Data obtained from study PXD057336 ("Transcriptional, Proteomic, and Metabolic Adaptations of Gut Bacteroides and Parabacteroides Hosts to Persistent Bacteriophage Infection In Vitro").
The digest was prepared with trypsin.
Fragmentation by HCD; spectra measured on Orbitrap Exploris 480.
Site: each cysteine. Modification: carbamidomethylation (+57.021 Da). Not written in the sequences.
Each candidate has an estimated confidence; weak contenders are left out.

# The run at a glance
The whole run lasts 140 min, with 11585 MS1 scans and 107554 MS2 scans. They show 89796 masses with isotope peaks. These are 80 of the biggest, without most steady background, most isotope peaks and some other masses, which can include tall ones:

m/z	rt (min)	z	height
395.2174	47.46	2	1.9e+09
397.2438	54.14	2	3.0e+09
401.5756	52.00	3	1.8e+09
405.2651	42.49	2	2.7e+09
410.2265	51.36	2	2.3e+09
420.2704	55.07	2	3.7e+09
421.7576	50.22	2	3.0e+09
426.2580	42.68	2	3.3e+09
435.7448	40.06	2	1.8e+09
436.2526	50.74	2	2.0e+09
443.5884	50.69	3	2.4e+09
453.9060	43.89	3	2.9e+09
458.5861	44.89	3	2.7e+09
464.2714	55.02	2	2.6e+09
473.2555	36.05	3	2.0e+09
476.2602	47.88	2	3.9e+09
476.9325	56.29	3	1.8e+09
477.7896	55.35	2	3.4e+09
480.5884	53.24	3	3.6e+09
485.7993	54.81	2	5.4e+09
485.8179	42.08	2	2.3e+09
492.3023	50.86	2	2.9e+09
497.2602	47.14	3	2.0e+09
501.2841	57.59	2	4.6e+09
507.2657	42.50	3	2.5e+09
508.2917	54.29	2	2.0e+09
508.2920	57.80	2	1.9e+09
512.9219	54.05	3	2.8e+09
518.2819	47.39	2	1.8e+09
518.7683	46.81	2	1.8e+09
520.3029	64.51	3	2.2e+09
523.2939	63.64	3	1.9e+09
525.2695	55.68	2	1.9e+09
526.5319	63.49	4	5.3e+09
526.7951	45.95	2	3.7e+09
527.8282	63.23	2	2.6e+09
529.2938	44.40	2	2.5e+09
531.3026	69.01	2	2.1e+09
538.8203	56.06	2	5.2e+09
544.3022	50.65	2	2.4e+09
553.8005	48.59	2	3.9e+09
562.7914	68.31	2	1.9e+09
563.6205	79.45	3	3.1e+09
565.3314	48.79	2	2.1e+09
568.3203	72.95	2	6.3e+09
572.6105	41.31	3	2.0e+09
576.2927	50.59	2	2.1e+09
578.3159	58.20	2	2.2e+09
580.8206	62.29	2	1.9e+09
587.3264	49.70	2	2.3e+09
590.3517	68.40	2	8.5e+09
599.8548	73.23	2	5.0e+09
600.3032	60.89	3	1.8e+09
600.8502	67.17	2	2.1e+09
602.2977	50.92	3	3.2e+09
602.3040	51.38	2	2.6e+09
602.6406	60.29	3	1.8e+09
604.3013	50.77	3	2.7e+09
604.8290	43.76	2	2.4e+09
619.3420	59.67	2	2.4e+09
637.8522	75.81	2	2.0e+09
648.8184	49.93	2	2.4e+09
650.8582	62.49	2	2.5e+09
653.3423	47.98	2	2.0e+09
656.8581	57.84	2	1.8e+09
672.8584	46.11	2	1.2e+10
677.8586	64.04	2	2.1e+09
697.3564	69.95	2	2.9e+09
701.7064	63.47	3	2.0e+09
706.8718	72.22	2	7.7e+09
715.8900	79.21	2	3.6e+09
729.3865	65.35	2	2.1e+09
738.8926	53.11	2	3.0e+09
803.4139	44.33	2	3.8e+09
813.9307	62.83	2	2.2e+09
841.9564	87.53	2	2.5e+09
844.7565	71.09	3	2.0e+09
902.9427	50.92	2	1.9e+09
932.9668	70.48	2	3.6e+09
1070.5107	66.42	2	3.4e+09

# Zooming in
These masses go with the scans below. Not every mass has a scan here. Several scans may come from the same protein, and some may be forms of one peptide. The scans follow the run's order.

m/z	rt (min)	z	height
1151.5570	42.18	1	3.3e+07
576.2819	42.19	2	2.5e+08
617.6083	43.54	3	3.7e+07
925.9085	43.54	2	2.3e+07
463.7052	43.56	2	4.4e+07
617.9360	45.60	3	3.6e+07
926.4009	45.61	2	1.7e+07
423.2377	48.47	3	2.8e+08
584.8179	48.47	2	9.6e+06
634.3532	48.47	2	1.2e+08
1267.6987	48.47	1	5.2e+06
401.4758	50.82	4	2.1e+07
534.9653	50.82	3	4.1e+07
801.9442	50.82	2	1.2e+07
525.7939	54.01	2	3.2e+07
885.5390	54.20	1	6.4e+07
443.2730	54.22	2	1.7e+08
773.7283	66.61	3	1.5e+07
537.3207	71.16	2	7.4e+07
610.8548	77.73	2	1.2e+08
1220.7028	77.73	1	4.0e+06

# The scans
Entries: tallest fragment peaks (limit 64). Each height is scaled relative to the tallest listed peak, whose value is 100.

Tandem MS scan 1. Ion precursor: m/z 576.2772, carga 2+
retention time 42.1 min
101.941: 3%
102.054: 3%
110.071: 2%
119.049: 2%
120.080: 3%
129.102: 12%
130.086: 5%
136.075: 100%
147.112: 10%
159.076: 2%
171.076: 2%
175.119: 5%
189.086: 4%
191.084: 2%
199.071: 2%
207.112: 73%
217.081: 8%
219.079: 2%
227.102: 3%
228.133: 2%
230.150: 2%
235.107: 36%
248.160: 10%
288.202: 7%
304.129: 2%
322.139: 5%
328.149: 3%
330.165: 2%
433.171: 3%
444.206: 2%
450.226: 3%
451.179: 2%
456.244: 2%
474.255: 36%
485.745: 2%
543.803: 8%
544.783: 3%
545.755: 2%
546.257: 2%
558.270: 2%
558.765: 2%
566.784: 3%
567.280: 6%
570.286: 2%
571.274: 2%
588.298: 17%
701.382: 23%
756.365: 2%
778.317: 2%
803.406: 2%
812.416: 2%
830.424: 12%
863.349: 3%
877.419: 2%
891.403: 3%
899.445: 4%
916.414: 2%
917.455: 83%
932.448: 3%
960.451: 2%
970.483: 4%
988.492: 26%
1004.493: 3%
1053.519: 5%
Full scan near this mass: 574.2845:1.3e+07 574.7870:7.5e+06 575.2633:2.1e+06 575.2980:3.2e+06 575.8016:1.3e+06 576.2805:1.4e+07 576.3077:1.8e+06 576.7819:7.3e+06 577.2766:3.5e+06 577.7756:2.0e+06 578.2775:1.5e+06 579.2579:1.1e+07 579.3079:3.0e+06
Candidate: YASELNPETK (90%)
Fragment annotation:
102.054 → E immonium
129.102 → y1-H2O
130.086 → y1-NH3
136.075 → Y immonium
147.112 → y1
159.076 → int AS
189.086 → int SE-CO
199.071 → int SE-H2O
207.112 → a2
217.081 → int SE
227.102 → int PE
228.133 → int LN
230.150 → y2-H2O
235.107 → b2
248.160 → y2
304.129 → b3-H2O
322.139 → b3
328.149 → int PET
330.165 → int SEL
433.171 → b4-H2O
444.206 → int SELN
450.226 → y8-H2O^2
451.179 → b4
456.244 → y4-H2O
474.255 → y4
485.745 → y9-H2O^2
546.257 → b5-H2O
567.280 → p-H2O^2
570.286 → y5-H2O
571.274 → y5-NH3
588.298 → y5
701.382 → y6
812.416 → y7-H2O
830.424 → y7
899.445 → y8-H2O
917.455 → y8
970.483 → y9-H2O
988.492 → y9

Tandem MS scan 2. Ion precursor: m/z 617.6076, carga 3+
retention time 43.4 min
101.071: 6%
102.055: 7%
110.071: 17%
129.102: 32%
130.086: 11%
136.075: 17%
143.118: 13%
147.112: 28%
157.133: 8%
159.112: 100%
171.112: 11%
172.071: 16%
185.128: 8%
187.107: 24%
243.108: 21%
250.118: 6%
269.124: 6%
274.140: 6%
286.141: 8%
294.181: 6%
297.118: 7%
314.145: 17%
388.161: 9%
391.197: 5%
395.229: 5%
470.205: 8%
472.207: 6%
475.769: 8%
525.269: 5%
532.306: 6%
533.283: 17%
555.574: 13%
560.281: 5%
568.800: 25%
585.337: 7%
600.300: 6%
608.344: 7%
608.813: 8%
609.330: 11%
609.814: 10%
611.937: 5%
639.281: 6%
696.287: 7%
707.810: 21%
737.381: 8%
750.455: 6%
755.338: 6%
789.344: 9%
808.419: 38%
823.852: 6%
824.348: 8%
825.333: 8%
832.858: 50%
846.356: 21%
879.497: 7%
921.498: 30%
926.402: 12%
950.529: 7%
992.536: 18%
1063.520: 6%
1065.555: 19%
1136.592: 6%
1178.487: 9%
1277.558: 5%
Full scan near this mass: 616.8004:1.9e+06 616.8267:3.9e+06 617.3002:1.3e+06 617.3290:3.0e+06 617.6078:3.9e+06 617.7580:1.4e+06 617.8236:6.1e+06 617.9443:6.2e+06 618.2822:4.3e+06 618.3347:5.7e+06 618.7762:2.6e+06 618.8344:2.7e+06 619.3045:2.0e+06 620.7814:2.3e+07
Candidate: SVSYHVDHGNGLDCYK (99%)
Fragment annotation:
110.071 → H immonium
129.102 → y1-H2O
130.086 → y1-NH3
136.075 → Y immonium
147.112 → y1
159.112 → a2
172.071 → int GN
187.107 → b2
274.140 → b3
388.161 → int SYH
470.205 → y3
555.574 → y14^3
611.937 → p-NH3^3
639.281 → y11^2
707.810 → y12^2
755.338 → y6
789.344 → y13^2
823.852 → y14-H2O^2
824.348 → y14-NH3^2
832.858 → y14^2
926.402 → y8
1178.487 → y10
1277.558 → y11
Probably mixed in: VADAENKITFK, charge 2, m/z 618.33; its peaks: b2 171.112, b3 286.141, y2 294.181, y3 395.229, y6 750.455, y7 879.497, y8 950.529, y9 1065.555, y10 1136.592

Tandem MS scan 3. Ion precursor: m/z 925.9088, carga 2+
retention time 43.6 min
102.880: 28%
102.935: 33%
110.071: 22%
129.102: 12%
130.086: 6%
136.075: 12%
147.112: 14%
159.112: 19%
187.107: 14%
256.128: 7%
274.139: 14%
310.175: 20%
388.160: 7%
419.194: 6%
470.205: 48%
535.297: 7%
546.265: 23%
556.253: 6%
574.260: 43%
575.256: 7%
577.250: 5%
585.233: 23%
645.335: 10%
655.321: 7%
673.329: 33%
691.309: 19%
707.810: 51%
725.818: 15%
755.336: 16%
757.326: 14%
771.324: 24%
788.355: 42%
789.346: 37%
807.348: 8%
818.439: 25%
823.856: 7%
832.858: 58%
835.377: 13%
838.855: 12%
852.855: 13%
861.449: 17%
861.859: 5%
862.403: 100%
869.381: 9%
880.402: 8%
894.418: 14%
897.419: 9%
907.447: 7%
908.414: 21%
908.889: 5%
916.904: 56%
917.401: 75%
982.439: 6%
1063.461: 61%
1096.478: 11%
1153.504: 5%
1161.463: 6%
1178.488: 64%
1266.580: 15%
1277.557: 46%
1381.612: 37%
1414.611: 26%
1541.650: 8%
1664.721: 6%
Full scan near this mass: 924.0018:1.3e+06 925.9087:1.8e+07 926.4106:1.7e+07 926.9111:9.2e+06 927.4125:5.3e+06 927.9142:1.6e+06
The same neutral mass as scan 2, at another charge and at about the same time. Shared peaks include that scan's y1, y3, y6, y10, y11, y12^2, y13^2 and y14^2.
Candidate: SVSYHVDHGNGLDCYK (99%)
Fragment annotation:
110.071 → H immonium
129.102 → y1-H2O
130.086 → y1-NH3
136.075 → Y immonium
147.112 → y1
159.112 → a2
187.107 → b2
256.128 → b3-H2O
274.139 → b3
310.175 → y2
388.160 → int SYH
419.194 → b4-H2O
470.205 → y3
546.265 → a5
556.253 → b5-H2O
574.260 → b5
577.250 → b11^2
585.233 → y4
645.335 → a6
655.321 → b6-H2O
673.329 → b6
691.309 → b13^2
707.810 → y12^2
755.336 → y6
771.324 → b14^2
788.355 → b7
789.346 → y13^2
823.856 → y14-H2O^2
832.858 → y14^2
852.855 → b15^2
869.381 → y7
916.904 → p-H2O^2
917.401 → p-NH3^2
982.439 → b9
1063.461 → y9
1096.478 → b10
1153.504 → b11
1161.463 → y10-NH3
1178.488 → y10
1266.580 → b12
1277.557 → y11
1381.612 → b13
1414.611 → y12
1541.650 → b14
1664.721 → y14

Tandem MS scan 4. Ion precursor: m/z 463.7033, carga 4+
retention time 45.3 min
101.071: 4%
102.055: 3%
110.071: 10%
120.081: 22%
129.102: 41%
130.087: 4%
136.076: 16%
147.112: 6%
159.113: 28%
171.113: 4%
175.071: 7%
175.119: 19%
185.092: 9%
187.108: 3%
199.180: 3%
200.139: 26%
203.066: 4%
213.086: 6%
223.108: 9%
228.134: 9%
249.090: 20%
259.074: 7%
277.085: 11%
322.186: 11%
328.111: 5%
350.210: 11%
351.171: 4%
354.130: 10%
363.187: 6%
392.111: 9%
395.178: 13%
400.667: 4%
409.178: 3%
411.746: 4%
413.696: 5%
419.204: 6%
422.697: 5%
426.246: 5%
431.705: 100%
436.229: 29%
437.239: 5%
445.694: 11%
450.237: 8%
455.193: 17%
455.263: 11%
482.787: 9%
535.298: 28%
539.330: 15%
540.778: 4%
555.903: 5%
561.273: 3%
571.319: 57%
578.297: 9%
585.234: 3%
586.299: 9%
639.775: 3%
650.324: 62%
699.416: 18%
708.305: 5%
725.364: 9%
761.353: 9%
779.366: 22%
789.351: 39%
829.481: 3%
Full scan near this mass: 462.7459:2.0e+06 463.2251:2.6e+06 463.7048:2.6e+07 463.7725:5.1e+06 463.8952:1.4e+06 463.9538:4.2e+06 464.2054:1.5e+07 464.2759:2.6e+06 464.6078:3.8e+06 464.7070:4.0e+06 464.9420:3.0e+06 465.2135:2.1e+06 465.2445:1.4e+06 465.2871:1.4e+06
Candidate: SVSYHVDHGN[+0.9840]GLDCYK (50%)
Fragment annotation:
110.071 → H immonium
129.102 → y1-H2O
130.087 → y1-NH3
136.076 → Y immonium
147.112 → y1
159.113 → a2
187.108 → b2
455.193 → y8-H2O^2
555.903 → y14^3
585.234 → y4
639.775 → y11^2
708.305 → y12^2

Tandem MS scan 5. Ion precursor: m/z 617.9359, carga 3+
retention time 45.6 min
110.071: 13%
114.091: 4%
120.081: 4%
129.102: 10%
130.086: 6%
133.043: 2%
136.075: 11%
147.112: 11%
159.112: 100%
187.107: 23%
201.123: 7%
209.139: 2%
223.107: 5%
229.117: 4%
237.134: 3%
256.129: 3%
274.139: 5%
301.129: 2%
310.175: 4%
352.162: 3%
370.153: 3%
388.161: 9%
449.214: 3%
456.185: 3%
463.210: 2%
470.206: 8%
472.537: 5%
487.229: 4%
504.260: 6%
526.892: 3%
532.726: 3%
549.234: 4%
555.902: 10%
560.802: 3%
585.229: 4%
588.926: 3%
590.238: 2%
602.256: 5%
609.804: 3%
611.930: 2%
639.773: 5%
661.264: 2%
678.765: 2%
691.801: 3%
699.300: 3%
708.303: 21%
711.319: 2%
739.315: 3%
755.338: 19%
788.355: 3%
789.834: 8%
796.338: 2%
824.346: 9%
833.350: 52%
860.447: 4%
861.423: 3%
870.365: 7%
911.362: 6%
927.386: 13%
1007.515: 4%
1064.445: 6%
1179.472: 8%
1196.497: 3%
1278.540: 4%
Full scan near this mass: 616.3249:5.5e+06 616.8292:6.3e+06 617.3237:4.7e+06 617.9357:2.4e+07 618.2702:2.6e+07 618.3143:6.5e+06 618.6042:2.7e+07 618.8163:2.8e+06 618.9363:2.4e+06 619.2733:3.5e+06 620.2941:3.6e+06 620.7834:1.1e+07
Compared with scan 3, this peptide measures about 0.98 Da heavier. The peaks in common include that scan's b2, b3, b7, y1, y2, y3, y4 and y6. Shifted by that mass, divided by the ion's charge: scan 3's b13^2 to 691.801, y7 to 870.365, y9 to 1064.445, y10 to 1179.472, y11 to 1278.540.
Candidate: SVSYHVDHGN[+0.9840]GLDCYK (99%)
Fragment annotation:
110.071 → H immonium
129.102 → y1-H2O
130.086 → y1-NH3
133.043 → C(cam) immonium
136.075 → Y immonium
147.112 → y1
159.112 → a2
187.107 → b2
201.123 → int LD-CO
209.139 → int HV-CO
229.117 → int LD
237.134 → int HV
256.129 → b3-H2O
274.139 → b3
301.129 → int YH
310.175 → y2
352.162 → int HVD
370.153 → int SYH-H2O
388.161 → int SYH
463.210 → b8^2
470.206 → y3
487.229 → int VSYH
526.892 → y13^3
532.726 → y9^2
549.234 → b10^2
555.902 → y14^3
585.229 → y4
588.926 → y15^3
590.238 → y10^2
611.930 → p-H2O^3
639.773 → y11^2
691.801 → b13^2
699.300 → y12-H2O^2
708.303 → y12^2
755.338 → y6
788.355 → b7
789.834 → y13^2
824.346 → y14-H2O^2
833.350 → y14^2
870.365 → y7
927.386 → y8
1064.445 → y9
1179.472 → y10
1278.540 → y11

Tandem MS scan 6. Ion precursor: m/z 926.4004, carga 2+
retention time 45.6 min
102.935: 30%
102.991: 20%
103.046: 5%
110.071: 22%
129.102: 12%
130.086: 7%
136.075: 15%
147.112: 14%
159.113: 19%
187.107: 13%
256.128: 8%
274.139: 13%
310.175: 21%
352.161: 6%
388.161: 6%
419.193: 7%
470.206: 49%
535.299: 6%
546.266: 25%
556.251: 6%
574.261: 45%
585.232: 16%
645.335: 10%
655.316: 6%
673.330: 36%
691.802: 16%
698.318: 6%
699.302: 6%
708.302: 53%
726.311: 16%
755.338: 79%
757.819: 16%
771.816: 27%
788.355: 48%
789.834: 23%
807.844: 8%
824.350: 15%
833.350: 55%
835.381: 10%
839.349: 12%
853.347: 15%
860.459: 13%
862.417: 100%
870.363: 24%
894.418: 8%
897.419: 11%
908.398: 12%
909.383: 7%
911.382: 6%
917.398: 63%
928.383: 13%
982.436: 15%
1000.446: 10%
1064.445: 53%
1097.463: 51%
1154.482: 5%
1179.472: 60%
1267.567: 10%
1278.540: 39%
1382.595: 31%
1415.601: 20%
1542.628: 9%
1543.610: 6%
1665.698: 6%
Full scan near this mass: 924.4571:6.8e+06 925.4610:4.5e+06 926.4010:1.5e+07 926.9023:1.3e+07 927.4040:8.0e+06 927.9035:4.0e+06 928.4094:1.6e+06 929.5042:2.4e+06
Same neutral mass as scan 5, in a different charge state and at about the same time. Shared peaks include scan 5's y6, y7, y9, y10, y11, y12^2, y13^2 and y14^2.
Candidate: SVSYHVDHGN[+0.9840]GLDCYK (99%)
Fragment annotation:
110.071 → H immonium
129.102 → y1-H2O
130.086 → y1-NH3
136.075 → Y immonium
147.112 → y1
159.113 → a2
187.107 → b2
256.128 → b3-H2O
274.139 → b3
310.175 → y2
352.161 → int HVD
388.161 → int SYH
419.193 → b4-H2O
470.206 → y3
546.266 → a5
556.251 → b5-H2O
574.261 → b5
585.232 → y4
645.335 → a6
655.316 → b6-H2O
673.330 → b6
691.802 → b13^2
698.318 → y5
699.302 → y12-H2O^2
708.302 → y12^2
755.338 → y6
771.816 → b14^2
788.355 → b7
789.834 → y13^2
824.350 → y14-H2O^2
833.350 → y14^2
853.347 → b15^2
870.363 → y7
909.383 → y8-H2O
917.398 → p-H2O^2
982.436 → b9
1064.445 → y9
1097.463 → b10
1154.482 → b11
1179.472 → y10
1267.567 → b12
1278.540 → y11
1382.595 → b13
1415.601 → y12
1542.628 → b14
1665.698 → y14

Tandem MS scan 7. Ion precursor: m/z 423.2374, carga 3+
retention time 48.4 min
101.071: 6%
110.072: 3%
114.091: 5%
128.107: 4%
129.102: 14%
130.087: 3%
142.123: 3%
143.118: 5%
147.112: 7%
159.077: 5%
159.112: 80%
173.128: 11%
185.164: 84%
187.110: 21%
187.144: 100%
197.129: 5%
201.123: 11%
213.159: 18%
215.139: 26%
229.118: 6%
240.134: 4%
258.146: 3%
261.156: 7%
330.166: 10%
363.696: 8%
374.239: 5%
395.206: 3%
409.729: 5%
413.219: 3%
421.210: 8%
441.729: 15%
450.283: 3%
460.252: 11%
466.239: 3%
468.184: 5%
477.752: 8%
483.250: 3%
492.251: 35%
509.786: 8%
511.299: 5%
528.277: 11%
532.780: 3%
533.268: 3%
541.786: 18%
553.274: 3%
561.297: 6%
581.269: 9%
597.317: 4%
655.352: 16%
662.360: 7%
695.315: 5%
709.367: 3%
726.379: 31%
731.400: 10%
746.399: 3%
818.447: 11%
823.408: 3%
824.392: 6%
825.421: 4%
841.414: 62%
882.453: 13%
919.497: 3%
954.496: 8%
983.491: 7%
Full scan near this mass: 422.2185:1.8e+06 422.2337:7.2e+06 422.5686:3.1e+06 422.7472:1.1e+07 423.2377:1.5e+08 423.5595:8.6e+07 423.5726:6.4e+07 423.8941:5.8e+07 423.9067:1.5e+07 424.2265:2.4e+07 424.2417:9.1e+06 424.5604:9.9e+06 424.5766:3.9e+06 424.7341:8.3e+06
Candidate: VITLDAGSHLNK (99%)
Fragment annotation:
110.072 → H immonium
129.102 → y1-H2O
130.087 → y1-NH3
147.112 → y1
185.164 → a2
213.159 → b2
261.156 → y2
330.166 → int TLD
363.696 → y7^2
374.239 → y3
421.210 → y8^2
477.752 → y9^2
511.299 → y4
528.277 → y10^2
561.297 → b11^2
655.352 → y6
709.367 → y7-NH3
726.379 → y7
823.408 → y8-H2O
824.392 → y8-NH3
841.414 → y8
954.496 → y9
Probably mixed in: SVVTGVEM[+15.9949]FRK, charge 3, m/z 423.56; its peaks: y3 450.283, y4 597.317, y6 825.421, y7 882.453, y8 983.491

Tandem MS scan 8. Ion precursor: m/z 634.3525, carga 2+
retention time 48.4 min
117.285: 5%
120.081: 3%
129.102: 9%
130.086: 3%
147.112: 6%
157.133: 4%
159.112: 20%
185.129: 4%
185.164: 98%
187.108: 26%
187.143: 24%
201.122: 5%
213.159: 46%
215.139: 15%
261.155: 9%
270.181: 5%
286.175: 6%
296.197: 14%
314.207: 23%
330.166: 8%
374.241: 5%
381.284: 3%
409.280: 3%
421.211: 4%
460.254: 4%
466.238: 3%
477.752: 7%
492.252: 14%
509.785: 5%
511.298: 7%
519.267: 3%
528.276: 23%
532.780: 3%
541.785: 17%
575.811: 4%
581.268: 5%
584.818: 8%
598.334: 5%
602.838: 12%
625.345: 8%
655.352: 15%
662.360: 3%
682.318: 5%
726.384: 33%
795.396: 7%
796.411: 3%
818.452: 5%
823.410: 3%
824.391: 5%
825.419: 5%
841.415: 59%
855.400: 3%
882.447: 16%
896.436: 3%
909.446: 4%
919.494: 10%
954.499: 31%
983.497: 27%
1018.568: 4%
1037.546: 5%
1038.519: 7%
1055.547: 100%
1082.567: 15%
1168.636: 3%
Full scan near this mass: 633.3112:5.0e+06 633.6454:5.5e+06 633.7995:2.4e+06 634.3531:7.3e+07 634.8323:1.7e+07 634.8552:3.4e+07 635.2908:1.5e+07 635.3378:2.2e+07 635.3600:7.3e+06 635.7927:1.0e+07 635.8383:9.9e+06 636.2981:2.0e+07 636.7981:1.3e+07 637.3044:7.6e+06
The same neutral mass as scan 7, in a different charge state and at about the same time. Recurring here: that scan's y4, y6, y7, y8, y8^2, y9, y9^2 and y10^2.
Candidate: VITLDAGSHLNK (99%)
Fragment annotation:
129.102 → y1-H2O
130.086 → y1-NH3
147.112 → y1
185.164 → a2
187.143 → int IT-CO
213.159 → b2
215.139 → int IT
261.155 → y2
296.197 → b3-H2O
314.207 → b3
330.166 → int TLD
374.241 → y3
409.280 → b4-H2O
421.211 → y8^2
477.752 → y9^2
511.298 → y4
519.267 → y10-H2O^2
528.276 → y10^2
575.811 → y11-H2O^2
584.818 → y11^2
598.334 → y5
625.345 → p-H2O^2
655.352 → y6
726.384 → y7
823.410 → y8-H2O
824.391 → y8-NH3
841.415 → y8
954.499 → y9
1038.519 → y10-NH3
1055.547 → y10
1168.636 → y11
Probably mixed in: SVVTGVEM[+15.9949]FRK, charge 2, m/z 634.83; its peaks: b2 187.108, b3 286.175, y7 882.447, y8 983.497, y9 1082.567

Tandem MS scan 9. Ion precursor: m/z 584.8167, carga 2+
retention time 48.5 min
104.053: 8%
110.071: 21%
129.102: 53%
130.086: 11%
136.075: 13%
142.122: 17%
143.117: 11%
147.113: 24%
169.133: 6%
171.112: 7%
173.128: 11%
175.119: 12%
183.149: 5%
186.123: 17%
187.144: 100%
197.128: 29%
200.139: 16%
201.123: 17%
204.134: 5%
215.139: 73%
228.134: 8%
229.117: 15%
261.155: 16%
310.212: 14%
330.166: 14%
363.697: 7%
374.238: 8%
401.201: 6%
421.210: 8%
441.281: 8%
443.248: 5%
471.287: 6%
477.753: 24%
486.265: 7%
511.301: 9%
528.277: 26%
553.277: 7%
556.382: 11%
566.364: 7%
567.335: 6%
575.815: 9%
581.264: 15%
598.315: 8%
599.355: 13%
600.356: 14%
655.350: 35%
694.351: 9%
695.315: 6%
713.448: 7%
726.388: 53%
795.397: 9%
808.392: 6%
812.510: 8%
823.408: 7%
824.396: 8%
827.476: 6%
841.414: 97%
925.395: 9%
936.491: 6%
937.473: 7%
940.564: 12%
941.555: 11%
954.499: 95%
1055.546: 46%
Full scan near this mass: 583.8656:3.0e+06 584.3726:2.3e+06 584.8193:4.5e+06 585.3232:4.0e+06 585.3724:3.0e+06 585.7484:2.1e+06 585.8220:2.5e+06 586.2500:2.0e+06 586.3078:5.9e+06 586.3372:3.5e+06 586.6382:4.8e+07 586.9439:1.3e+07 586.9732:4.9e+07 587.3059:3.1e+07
Relative to scan 7, this peptide measures about 99.07 Da lighter. The two peak together, so the shorter may have broken off the longer in the ion source. The peaks in common include that scan's y6, y7, y7^2, y8, y8^2, y9, y9^2 and y10^2.
Candidate: ITLDAGSHLNK (99%)
Fragment annotation:
110.071 → H immonium
129.102 → y1-H2O
130.086 → y1-NH3
147.113 → y1
187.144 → a2
197.128 → b2-H2O
200.139 → int LN-CO
201.123 → int LD-CO
215.139 → b2
228.134 → int LN
229.117 → int LD
261.155 → y2
310.212 → b3-H2O
330.166 → int TLD
363.697 → y7^2
374.238 → y3
401.201 → int TLDA
421.210 → y8^2
443.248 → b4
477.753 → y9^2
511.301 → y4
528.277 → y10^2
575.815 → p-H2O^2
655.350 → y6
726.388 → y7
795.397 → b8
823.408 → y8-H2O
824.396 → y8-NH3
841.414 → y8
936.491 → y9-H2O
937.473 → y9-NH3
954.499 → y9
1055.546 → y10

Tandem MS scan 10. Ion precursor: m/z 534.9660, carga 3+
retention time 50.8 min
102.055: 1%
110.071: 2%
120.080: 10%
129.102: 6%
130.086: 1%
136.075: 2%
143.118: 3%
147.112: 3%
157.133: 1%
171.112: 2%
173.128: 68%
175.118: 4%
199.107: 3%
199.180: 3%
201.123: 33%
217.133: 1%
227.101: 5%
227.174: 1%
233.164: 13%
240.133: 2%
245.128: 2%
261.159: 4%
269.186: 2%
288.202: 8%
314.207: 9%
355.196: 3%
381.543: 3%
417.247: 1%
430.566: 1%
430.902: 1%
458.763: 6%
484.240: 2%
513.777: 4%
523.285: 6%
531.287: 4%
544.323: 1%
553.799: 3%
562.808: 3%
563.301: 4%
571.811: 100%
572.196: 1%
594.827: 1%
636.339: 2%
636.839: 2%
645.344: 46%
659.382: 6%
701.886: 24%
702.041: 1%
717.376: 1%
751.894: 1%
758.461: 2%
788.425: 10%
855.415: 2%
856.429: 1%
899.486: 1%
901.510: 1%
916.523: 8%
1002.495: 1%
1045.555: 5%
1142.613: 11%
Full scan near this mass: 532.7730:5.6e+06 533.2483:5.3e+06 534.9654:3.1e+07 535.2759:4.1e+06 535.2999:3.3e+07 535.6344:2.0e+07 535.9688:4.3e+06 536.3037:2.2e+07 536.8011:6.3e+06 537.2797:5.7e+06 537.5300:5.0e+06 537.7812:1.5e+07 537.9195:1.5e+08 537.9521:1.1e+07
Candidate: SLLFPEKEKNELR (99%)
Fragment annotation:
102.055 → E immonium
120.080 → F immonium
173.128 → a2
175.118 → y1
199.107 → int PE-CO
199.180 → int LL-CO
201.123 → b2
217.133 → int FP-CO
227.101 → int PE
227.174 → int LL
233.164 → int LF-CO
245.128 → int FP
261.159 → int LF
288.202 → y2
314.207 → b3
355.196 → int PEK
417.247 → y3
430.566 → y10^3
430.902 → y10^3 13C
458.763 → y7^2
484.240 → int PEKE
523.285 → y8^2
531.287 → y4
562.808 → y9-H2O^2
563.301 → y9-NH3^2
571.811 → y9^2
636.339 → y10-H2O^2
636.839 → y10-H2O^2 13C
645.344 → y10^2
659.382 → y5
701.886 → y11^2
788.425 → y6
899.486 → y7-NH3
916.523 → y7
1045.555 → y8
1142.613 → y9

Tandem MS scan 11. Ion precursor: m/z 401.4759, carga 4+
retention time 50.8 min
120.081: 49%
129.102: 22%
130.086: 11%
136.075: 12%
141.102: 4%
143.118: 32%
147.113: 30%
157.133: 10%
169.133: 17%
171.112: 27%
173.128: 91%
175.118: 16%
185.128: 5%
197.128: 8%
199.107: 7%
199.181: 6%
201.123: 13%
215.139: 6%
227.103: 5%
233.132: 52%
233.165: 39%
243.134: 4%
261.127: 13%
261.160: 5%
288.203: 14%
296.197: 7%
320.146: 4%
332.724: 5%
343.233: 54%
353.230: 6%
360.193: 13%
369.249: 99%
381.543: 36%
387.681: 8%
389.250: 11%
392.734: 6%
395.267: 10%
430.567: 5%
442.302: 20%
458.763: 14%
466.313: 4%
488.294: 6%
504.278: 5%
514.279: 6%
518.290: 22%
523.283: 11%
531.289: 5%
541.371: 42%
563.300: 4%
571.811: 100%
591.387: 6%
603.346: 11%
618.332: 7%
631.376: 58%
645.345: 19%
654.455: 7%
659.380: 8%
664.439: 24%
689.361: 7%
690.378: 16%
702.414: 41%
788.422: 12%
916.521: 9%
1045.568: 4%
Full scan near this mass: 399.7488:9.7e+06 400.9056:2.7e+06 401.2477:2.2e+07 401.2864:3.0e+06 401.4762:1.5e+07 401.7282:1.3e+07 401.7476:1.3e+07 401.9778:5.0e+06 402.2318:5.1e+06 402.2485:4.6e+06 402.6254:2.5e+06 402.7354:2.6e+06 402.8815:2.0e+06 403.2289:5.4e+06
Same neutral mass as scan 10, in a different charge state and at about the same time. The peaks in common include that scan's y6, y7, y7^2, y8, y8^2, y9^2, y10^2 and y10^3.
Candidate: SLLFPEKEKNELR (99%)
Fragment annotation:
120.081 → F immonium
173.128 → a2
175.118 → y1
201.123 → b2
288.203 → y2
296.197 → b3-H2O
381.543 → y9^3
430.567 → y10^3
458.763 → y7^2
514.279 → y8-H2O^2
523.283 → y8^2
531.289 → y4
563.300 → y9-NH3^2
571.811 → y9^2
645.345 → y10^2
659.380 → y5
788.422 → y6
916.521 → y7
1045.568 → y8
Probably mixed in: M[+15.9949]IVVPVK, charge 2, m/z 401.25; its peaks: y1 147.113, b2 261.127, y3 343.233, b3 360.193, y4 442.302, y5 541.371, y6 654.455

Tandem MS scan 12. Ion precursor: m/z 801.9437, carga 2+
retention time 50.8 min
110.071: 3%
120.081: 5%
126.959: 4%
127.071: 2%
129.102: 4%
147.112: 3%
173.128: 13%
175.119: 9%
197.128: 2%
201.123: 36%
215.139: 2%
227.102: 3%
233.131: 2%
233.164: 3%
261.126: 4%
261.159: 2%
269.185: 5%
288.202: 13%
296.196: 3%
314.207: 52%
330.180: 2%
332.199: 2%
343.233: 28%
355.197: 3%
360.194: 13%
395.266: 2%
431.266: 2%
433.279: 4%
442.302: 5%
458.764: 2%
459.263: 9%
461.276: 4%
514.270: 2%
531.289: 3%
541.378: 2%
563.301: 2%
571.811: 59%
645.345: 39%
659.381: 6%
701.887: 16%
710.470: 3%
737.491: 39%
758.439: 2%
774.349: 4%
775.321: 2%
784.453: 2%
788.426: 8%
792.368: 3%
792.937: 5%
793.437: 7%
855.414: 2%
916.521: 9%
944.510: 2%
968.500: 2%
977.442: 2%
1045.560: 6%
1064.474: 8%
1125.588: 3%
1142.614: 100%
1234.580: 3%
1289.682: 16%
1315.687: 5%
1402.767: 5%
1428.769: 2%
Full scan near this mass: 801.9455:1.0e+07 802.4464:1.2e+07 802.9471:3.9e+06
Same neutral mass as scan 11, at another charge and at about the same time. Shared peaks include that scan's y4, y5, y6, y7, y7^2, y8, y9^2 and y10^2.
Candidate: SLLFPEKEKNELR (99%)
Fragment annotation:
120.081 → F immonium
173.128 → a2
175.119 → y1
201.123 → b2
227.102 → int PE
233.164 → int LF-CO
261.159 → int LF
288.202 → y2
296.196 → b3-H2O
314.207 → b3
355.197 → int PEK
433.279 → a4
458.764 → y7^2
461.276 → b4
531.289 → y4
563.301 → y9-NH3^2
571.811 → y9^2
645.345 → y10^2
659.381 → y5
701.887 → y11^2
788.426 → y6
792.937 → p-H2O^2
793.437 → p-NH3^2
916.521 → y7
944.510 → b8
1045.560 → y8
1125.588 → y9-NH3
1142.614 → y9
1289.682 → y10
1315.687 → b11
1402.767 → y11
1428.769 → b12
Probably mixed in: EIQGISGQYDNQPR, charge 2, m/z 802.88; its peaks: y4 514.270, y8 977.442, y9 1064.474, y11 1234.580

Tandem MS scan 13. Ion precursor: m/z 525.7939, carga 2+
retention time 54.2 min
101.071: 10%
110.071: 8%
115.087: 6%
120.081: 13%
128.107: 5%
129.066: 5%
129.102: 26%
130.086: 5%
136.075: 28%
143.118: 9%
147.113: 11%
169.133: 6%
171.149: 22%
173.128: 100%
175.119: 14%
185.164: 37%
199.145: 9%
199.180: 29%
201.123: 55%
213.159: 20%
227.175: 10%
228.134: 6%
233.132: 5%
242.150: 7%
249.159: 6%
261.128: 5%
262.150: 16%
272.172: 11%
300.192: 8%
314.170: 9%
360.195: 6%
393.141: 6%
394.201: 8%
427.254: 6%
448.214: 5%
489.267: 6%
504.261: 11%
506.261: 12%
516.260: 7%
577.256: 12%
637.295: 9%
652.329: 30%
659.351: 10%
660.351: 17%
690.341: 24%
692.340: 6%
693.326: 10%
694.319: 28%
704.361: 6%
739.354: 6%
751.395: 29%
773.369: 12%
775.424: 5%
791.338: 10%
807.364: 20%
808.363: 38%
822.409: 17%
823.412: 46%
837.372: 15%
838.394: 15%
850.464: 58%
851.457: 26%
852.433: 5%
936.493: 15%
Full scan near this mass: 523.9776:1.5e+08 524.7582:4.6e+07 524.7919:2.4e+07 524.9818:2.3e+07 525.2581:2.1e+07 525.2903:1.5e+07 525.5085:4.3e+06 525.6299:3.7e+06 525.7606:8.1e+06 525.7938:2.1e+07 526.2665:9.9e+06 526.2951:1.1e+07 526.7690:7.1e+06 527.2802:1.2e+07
Candidate: TVVVYDNLK (99%)
Fragment annotation:
129.102 → y1-H2O
130.086 → y1-NH3
136.075 → Y immonium
147.113 → y1
173.128 → a2
201.123 → b2
300.192 → b3
393.141 → int YDN
489.267 → y4
652.329 → y5
751.395 → y6
850.464 → y7

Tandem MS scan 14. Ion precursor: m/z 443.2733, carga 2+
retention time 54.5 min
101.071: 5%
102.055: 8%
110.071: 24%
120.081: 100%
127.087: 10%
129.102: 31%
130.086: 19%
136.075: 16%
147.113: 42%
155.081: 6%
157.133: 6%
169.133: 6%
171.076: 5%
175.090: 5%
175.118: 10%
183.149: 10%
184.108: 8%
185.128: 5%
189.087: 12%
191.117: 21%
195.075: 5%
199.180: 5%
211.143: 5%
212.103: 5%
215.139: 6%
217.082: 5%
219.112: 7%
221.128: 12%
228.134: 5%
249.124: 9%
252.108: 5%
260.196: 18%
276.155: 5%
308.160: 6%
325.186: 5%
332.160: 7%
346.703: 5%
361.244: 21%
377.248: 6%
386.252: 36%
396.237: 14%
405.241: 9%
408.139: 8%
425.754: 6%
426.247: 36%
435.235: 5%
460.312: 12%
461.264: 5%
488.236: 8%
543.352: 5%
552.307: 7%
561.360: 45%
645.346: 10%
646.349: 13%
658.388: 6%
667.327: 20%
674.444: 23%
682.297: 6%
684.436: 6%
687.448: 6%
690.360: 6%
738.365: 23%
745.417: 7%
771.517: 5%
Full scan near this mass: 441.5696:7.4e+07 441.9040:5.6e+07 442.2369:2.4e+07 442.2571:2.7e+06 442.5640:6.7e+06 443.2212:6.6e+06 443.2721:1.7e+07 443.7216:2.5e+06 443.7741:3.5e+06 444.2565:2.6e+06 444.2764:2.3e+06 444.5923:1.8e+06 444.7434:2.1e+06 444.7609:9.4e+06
Candidate: NPLTVTIK (99%)
Fragment annotation:
129.102 → y1-H2O
130.086 → y1-NH3
147.113 → y1
184.108 → a2
195.075 → b2-NH3
212.103 → b2
260.196 → y2
308.160 → b3-NH3
325.186 → b3
361.244 → y3
377.248 → y7-H2O^2
386.252 → y7^2
460.312 → y4
543.352 → y5-H2O
561.360 → y5
674.444 → y6

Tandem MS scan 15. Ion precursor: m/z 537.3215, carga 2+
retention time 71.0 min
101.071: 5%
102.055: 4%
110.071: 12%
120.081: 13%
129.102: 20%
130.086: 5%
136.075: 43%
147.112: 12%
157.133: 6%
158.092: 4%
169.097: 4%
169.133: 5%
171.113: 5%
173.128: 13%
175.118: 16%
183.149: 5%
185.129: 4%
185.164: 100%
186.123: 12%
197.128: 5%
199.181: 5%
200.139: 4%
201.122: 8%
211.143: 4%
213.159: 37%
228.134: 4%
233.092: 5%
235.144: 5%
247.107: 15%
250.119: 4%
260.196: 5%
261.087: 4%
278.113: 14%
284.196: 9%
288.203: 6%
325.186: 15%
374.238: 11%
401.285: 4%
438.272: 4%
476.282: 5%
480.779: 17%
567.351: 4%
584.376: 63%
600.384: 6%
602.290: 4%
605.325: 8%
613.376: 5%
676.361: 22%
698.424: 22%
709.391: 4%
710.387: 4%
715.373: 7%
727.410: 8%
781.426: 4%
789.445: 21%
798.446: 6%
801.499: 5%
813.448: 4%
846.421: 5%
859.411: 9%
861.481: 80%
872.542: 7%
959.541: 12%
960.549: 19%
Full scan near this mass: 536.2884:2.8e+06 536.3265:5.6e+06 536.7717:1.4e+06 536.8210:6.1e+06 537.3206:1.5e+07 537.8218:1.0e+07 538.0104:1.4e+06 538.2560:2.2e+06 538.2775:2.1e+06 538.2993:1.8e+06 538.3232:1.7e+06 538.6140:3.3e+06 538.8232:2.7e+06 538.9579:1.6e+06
Candidate: LVYNPLNIK (99%)
Fragment annotation:
129.102 → y1-H2O
130.086 → y1-NH3
136.075 → Y immonium
147.112 → y1
183.149 → int PL-CO
185.164 → a2
200.139 → int LN-CO
211.143 → int PL
213.159 → b2
228.134 → int LN
250.119 → int YN-CO
260.196 → y2
278.113 → int YN
325.186 → int NPL
374.238 → y3
438.272 → int PLNI
480.779 → y8^2
567.351 → y5-NH3
584.376 → y5
698.424 → y6
861.481 → y7
960.549 → y8
Probably mixed in: IGILAESLTR, charge 2, m/z 536.82; its peaks: b2 171.113, y1 175.118, b3 284.196, y4 476.282, y5 605.325, y6 676.361, y7 789.445

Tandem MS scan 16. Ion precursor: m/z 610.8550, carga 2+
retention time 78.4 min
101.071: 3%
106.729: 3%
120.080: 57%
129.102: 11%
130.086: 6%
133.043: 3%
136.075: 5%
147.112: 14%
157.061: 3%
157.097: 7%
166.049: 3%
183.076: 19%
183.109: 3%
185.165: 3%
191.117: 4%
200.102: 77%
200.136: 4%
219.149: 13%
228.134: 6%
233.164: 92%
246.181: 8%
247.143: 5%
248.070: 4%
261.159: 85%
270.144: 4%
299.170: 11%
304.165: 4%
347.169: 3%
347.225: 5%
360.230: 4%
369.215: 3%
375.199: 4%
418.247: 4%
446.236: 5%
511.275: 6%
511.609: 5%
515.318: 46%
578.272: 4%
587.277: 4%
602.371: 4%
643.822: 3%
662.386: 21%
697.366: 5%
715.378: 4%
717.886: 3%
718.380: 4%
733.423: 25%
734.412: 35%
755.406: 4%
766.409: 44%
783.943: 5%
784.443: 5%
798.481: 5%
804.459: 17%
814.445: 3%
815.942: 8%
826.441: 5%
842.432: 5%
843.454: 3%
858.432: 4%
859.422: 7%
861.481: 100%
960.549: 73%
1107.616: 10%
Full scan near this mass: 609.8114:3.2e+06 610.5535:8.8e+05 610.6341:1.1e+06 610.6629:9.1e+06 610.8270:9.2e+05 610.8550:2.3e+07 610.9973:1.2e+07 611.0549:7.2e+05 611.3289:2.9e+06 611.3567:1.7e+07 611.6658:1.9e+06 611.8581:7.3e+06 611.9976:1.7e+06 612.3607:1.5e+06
Candidate: IFVGAAFPATVK (99%)
Fragment annotation:
120.080 → F immonium
129.102 → y1-H2O
130.086 → y1-NH3
147.112 → y1
157.097 → int VG
200.102 → int GAA
219.149 → int FV-CO
228.134 → int VGA
233.164 → a2
246.181 → y2
247.143 → int FV
261.159 → b2
270.144 → int PAT
299.170 → int VGAA
304.165 → int FVG
347.169 → int GAAF
347.225 → y3
360.230 → b3
369.215 → int PATV
375.199 → int FVGA
515.318 → y5
662.386 → y6
733.423 → y7
804.459 → y8
861.481 → y9
960.549 → y10
1107.616 → y11

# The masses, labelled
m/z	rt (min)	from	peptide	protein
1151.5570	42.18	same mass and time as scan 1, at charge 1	YASELNPETK	DUF4861 domain-containing protein (A0A3E4L2X4)
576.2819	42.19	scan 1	YASELNPETK	DUF4861 domain-containing protein (A0A3E4L2X4)
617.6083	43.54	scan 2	SVSYHVDHGNGLDCYK	DUF4861 domain-containing protein (A0A3E4L2X4)
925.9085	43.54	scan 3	SVSYHVDHGNGLDCYK	DUF4861 domain-containing protein (A0A3E4L2X4)
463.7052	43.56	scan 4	SVSYHVDHGN[+0.9840]GLDCYK (only a guess)	DUF4861 domain-containing protein (A0A3E4L2X4), if the peptide is right
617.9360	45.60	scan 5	SVSYHVDHGN[+0.9840]GLDCYK	DUF4861 domain-containing protein (A0A3E4L2X4)
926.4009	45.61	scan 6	SVSYHVDHGN[+0.9840]GLDCYK	DUF4861 domain-containing protein (A0A3E4L2X4)
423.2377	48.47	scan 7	VITLDAGSHLNK	DUF4861 domain-containing protein (A0A3E4L2X4)
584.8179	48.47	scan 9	ITLDAGSHLNK	DUF4861 domain-containing protein (A0A3E4L2X4)
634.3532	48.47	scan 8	VITLDAGSHLNK	DUF4861 domain-containing protein (A0A3E4L2X4)
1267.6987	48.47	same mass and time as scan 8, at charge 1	VITLDAGSHLNK	DUF4861 domain-containing protein (A0A3E4L2X4)
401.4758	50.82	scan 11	SLLFPEKEKNELR	DUF4861 domain-containing protein (A0A3E4L2X4)
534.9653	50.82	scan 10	SLLFPEKEKNELR	DUF4861 domain-containing protein (A0A3E4L2X4)
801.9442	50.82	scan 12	SLLFPEKEKNELR	DUF4861 domain-containing protein (A0A3E4L2X4)
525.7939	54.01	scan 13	TVVVYDNLK	DUF4861 domain-containing protein (A0A3E4L2X4)
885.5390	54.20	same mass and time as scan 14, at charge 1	NPLTVTIK	DUF4861 domain-containing protein (A0A3E4L2X4)
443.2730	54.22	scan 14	NPLTVTIK	DUF4861 domain-containing protein (A0A3E4L2X4)
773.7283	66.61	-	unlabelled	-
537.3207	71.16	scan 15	LVYNPLNIK	DUF4861 domain-containing protein (A0A3E4L2X4)
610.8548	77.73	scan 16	IFVGAAFPATVK	DUF4861 domain-containing protein (A0A3E4L2X4)
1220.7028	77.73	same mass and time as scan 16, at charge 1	IFVGAAFPATVK	DUF4861 domain-containing protein (A0A3E4L2X4)

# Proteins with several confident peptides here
- Scans 1, 2, 3, 5, 6, 7, 8, 9, 10, 11, 12, 13, 14, 15 and 16: 9 peptides of DUF4861 domain-containing protein (DWX27_14745, A0A3E4L2X4, Bacteroides intestinalis). These scans cover residues 163-172, 192-207, 248-256, 266-286, 329-340, 344-356 and 407-414 of its 414 residues. Scan 4 may belong here too.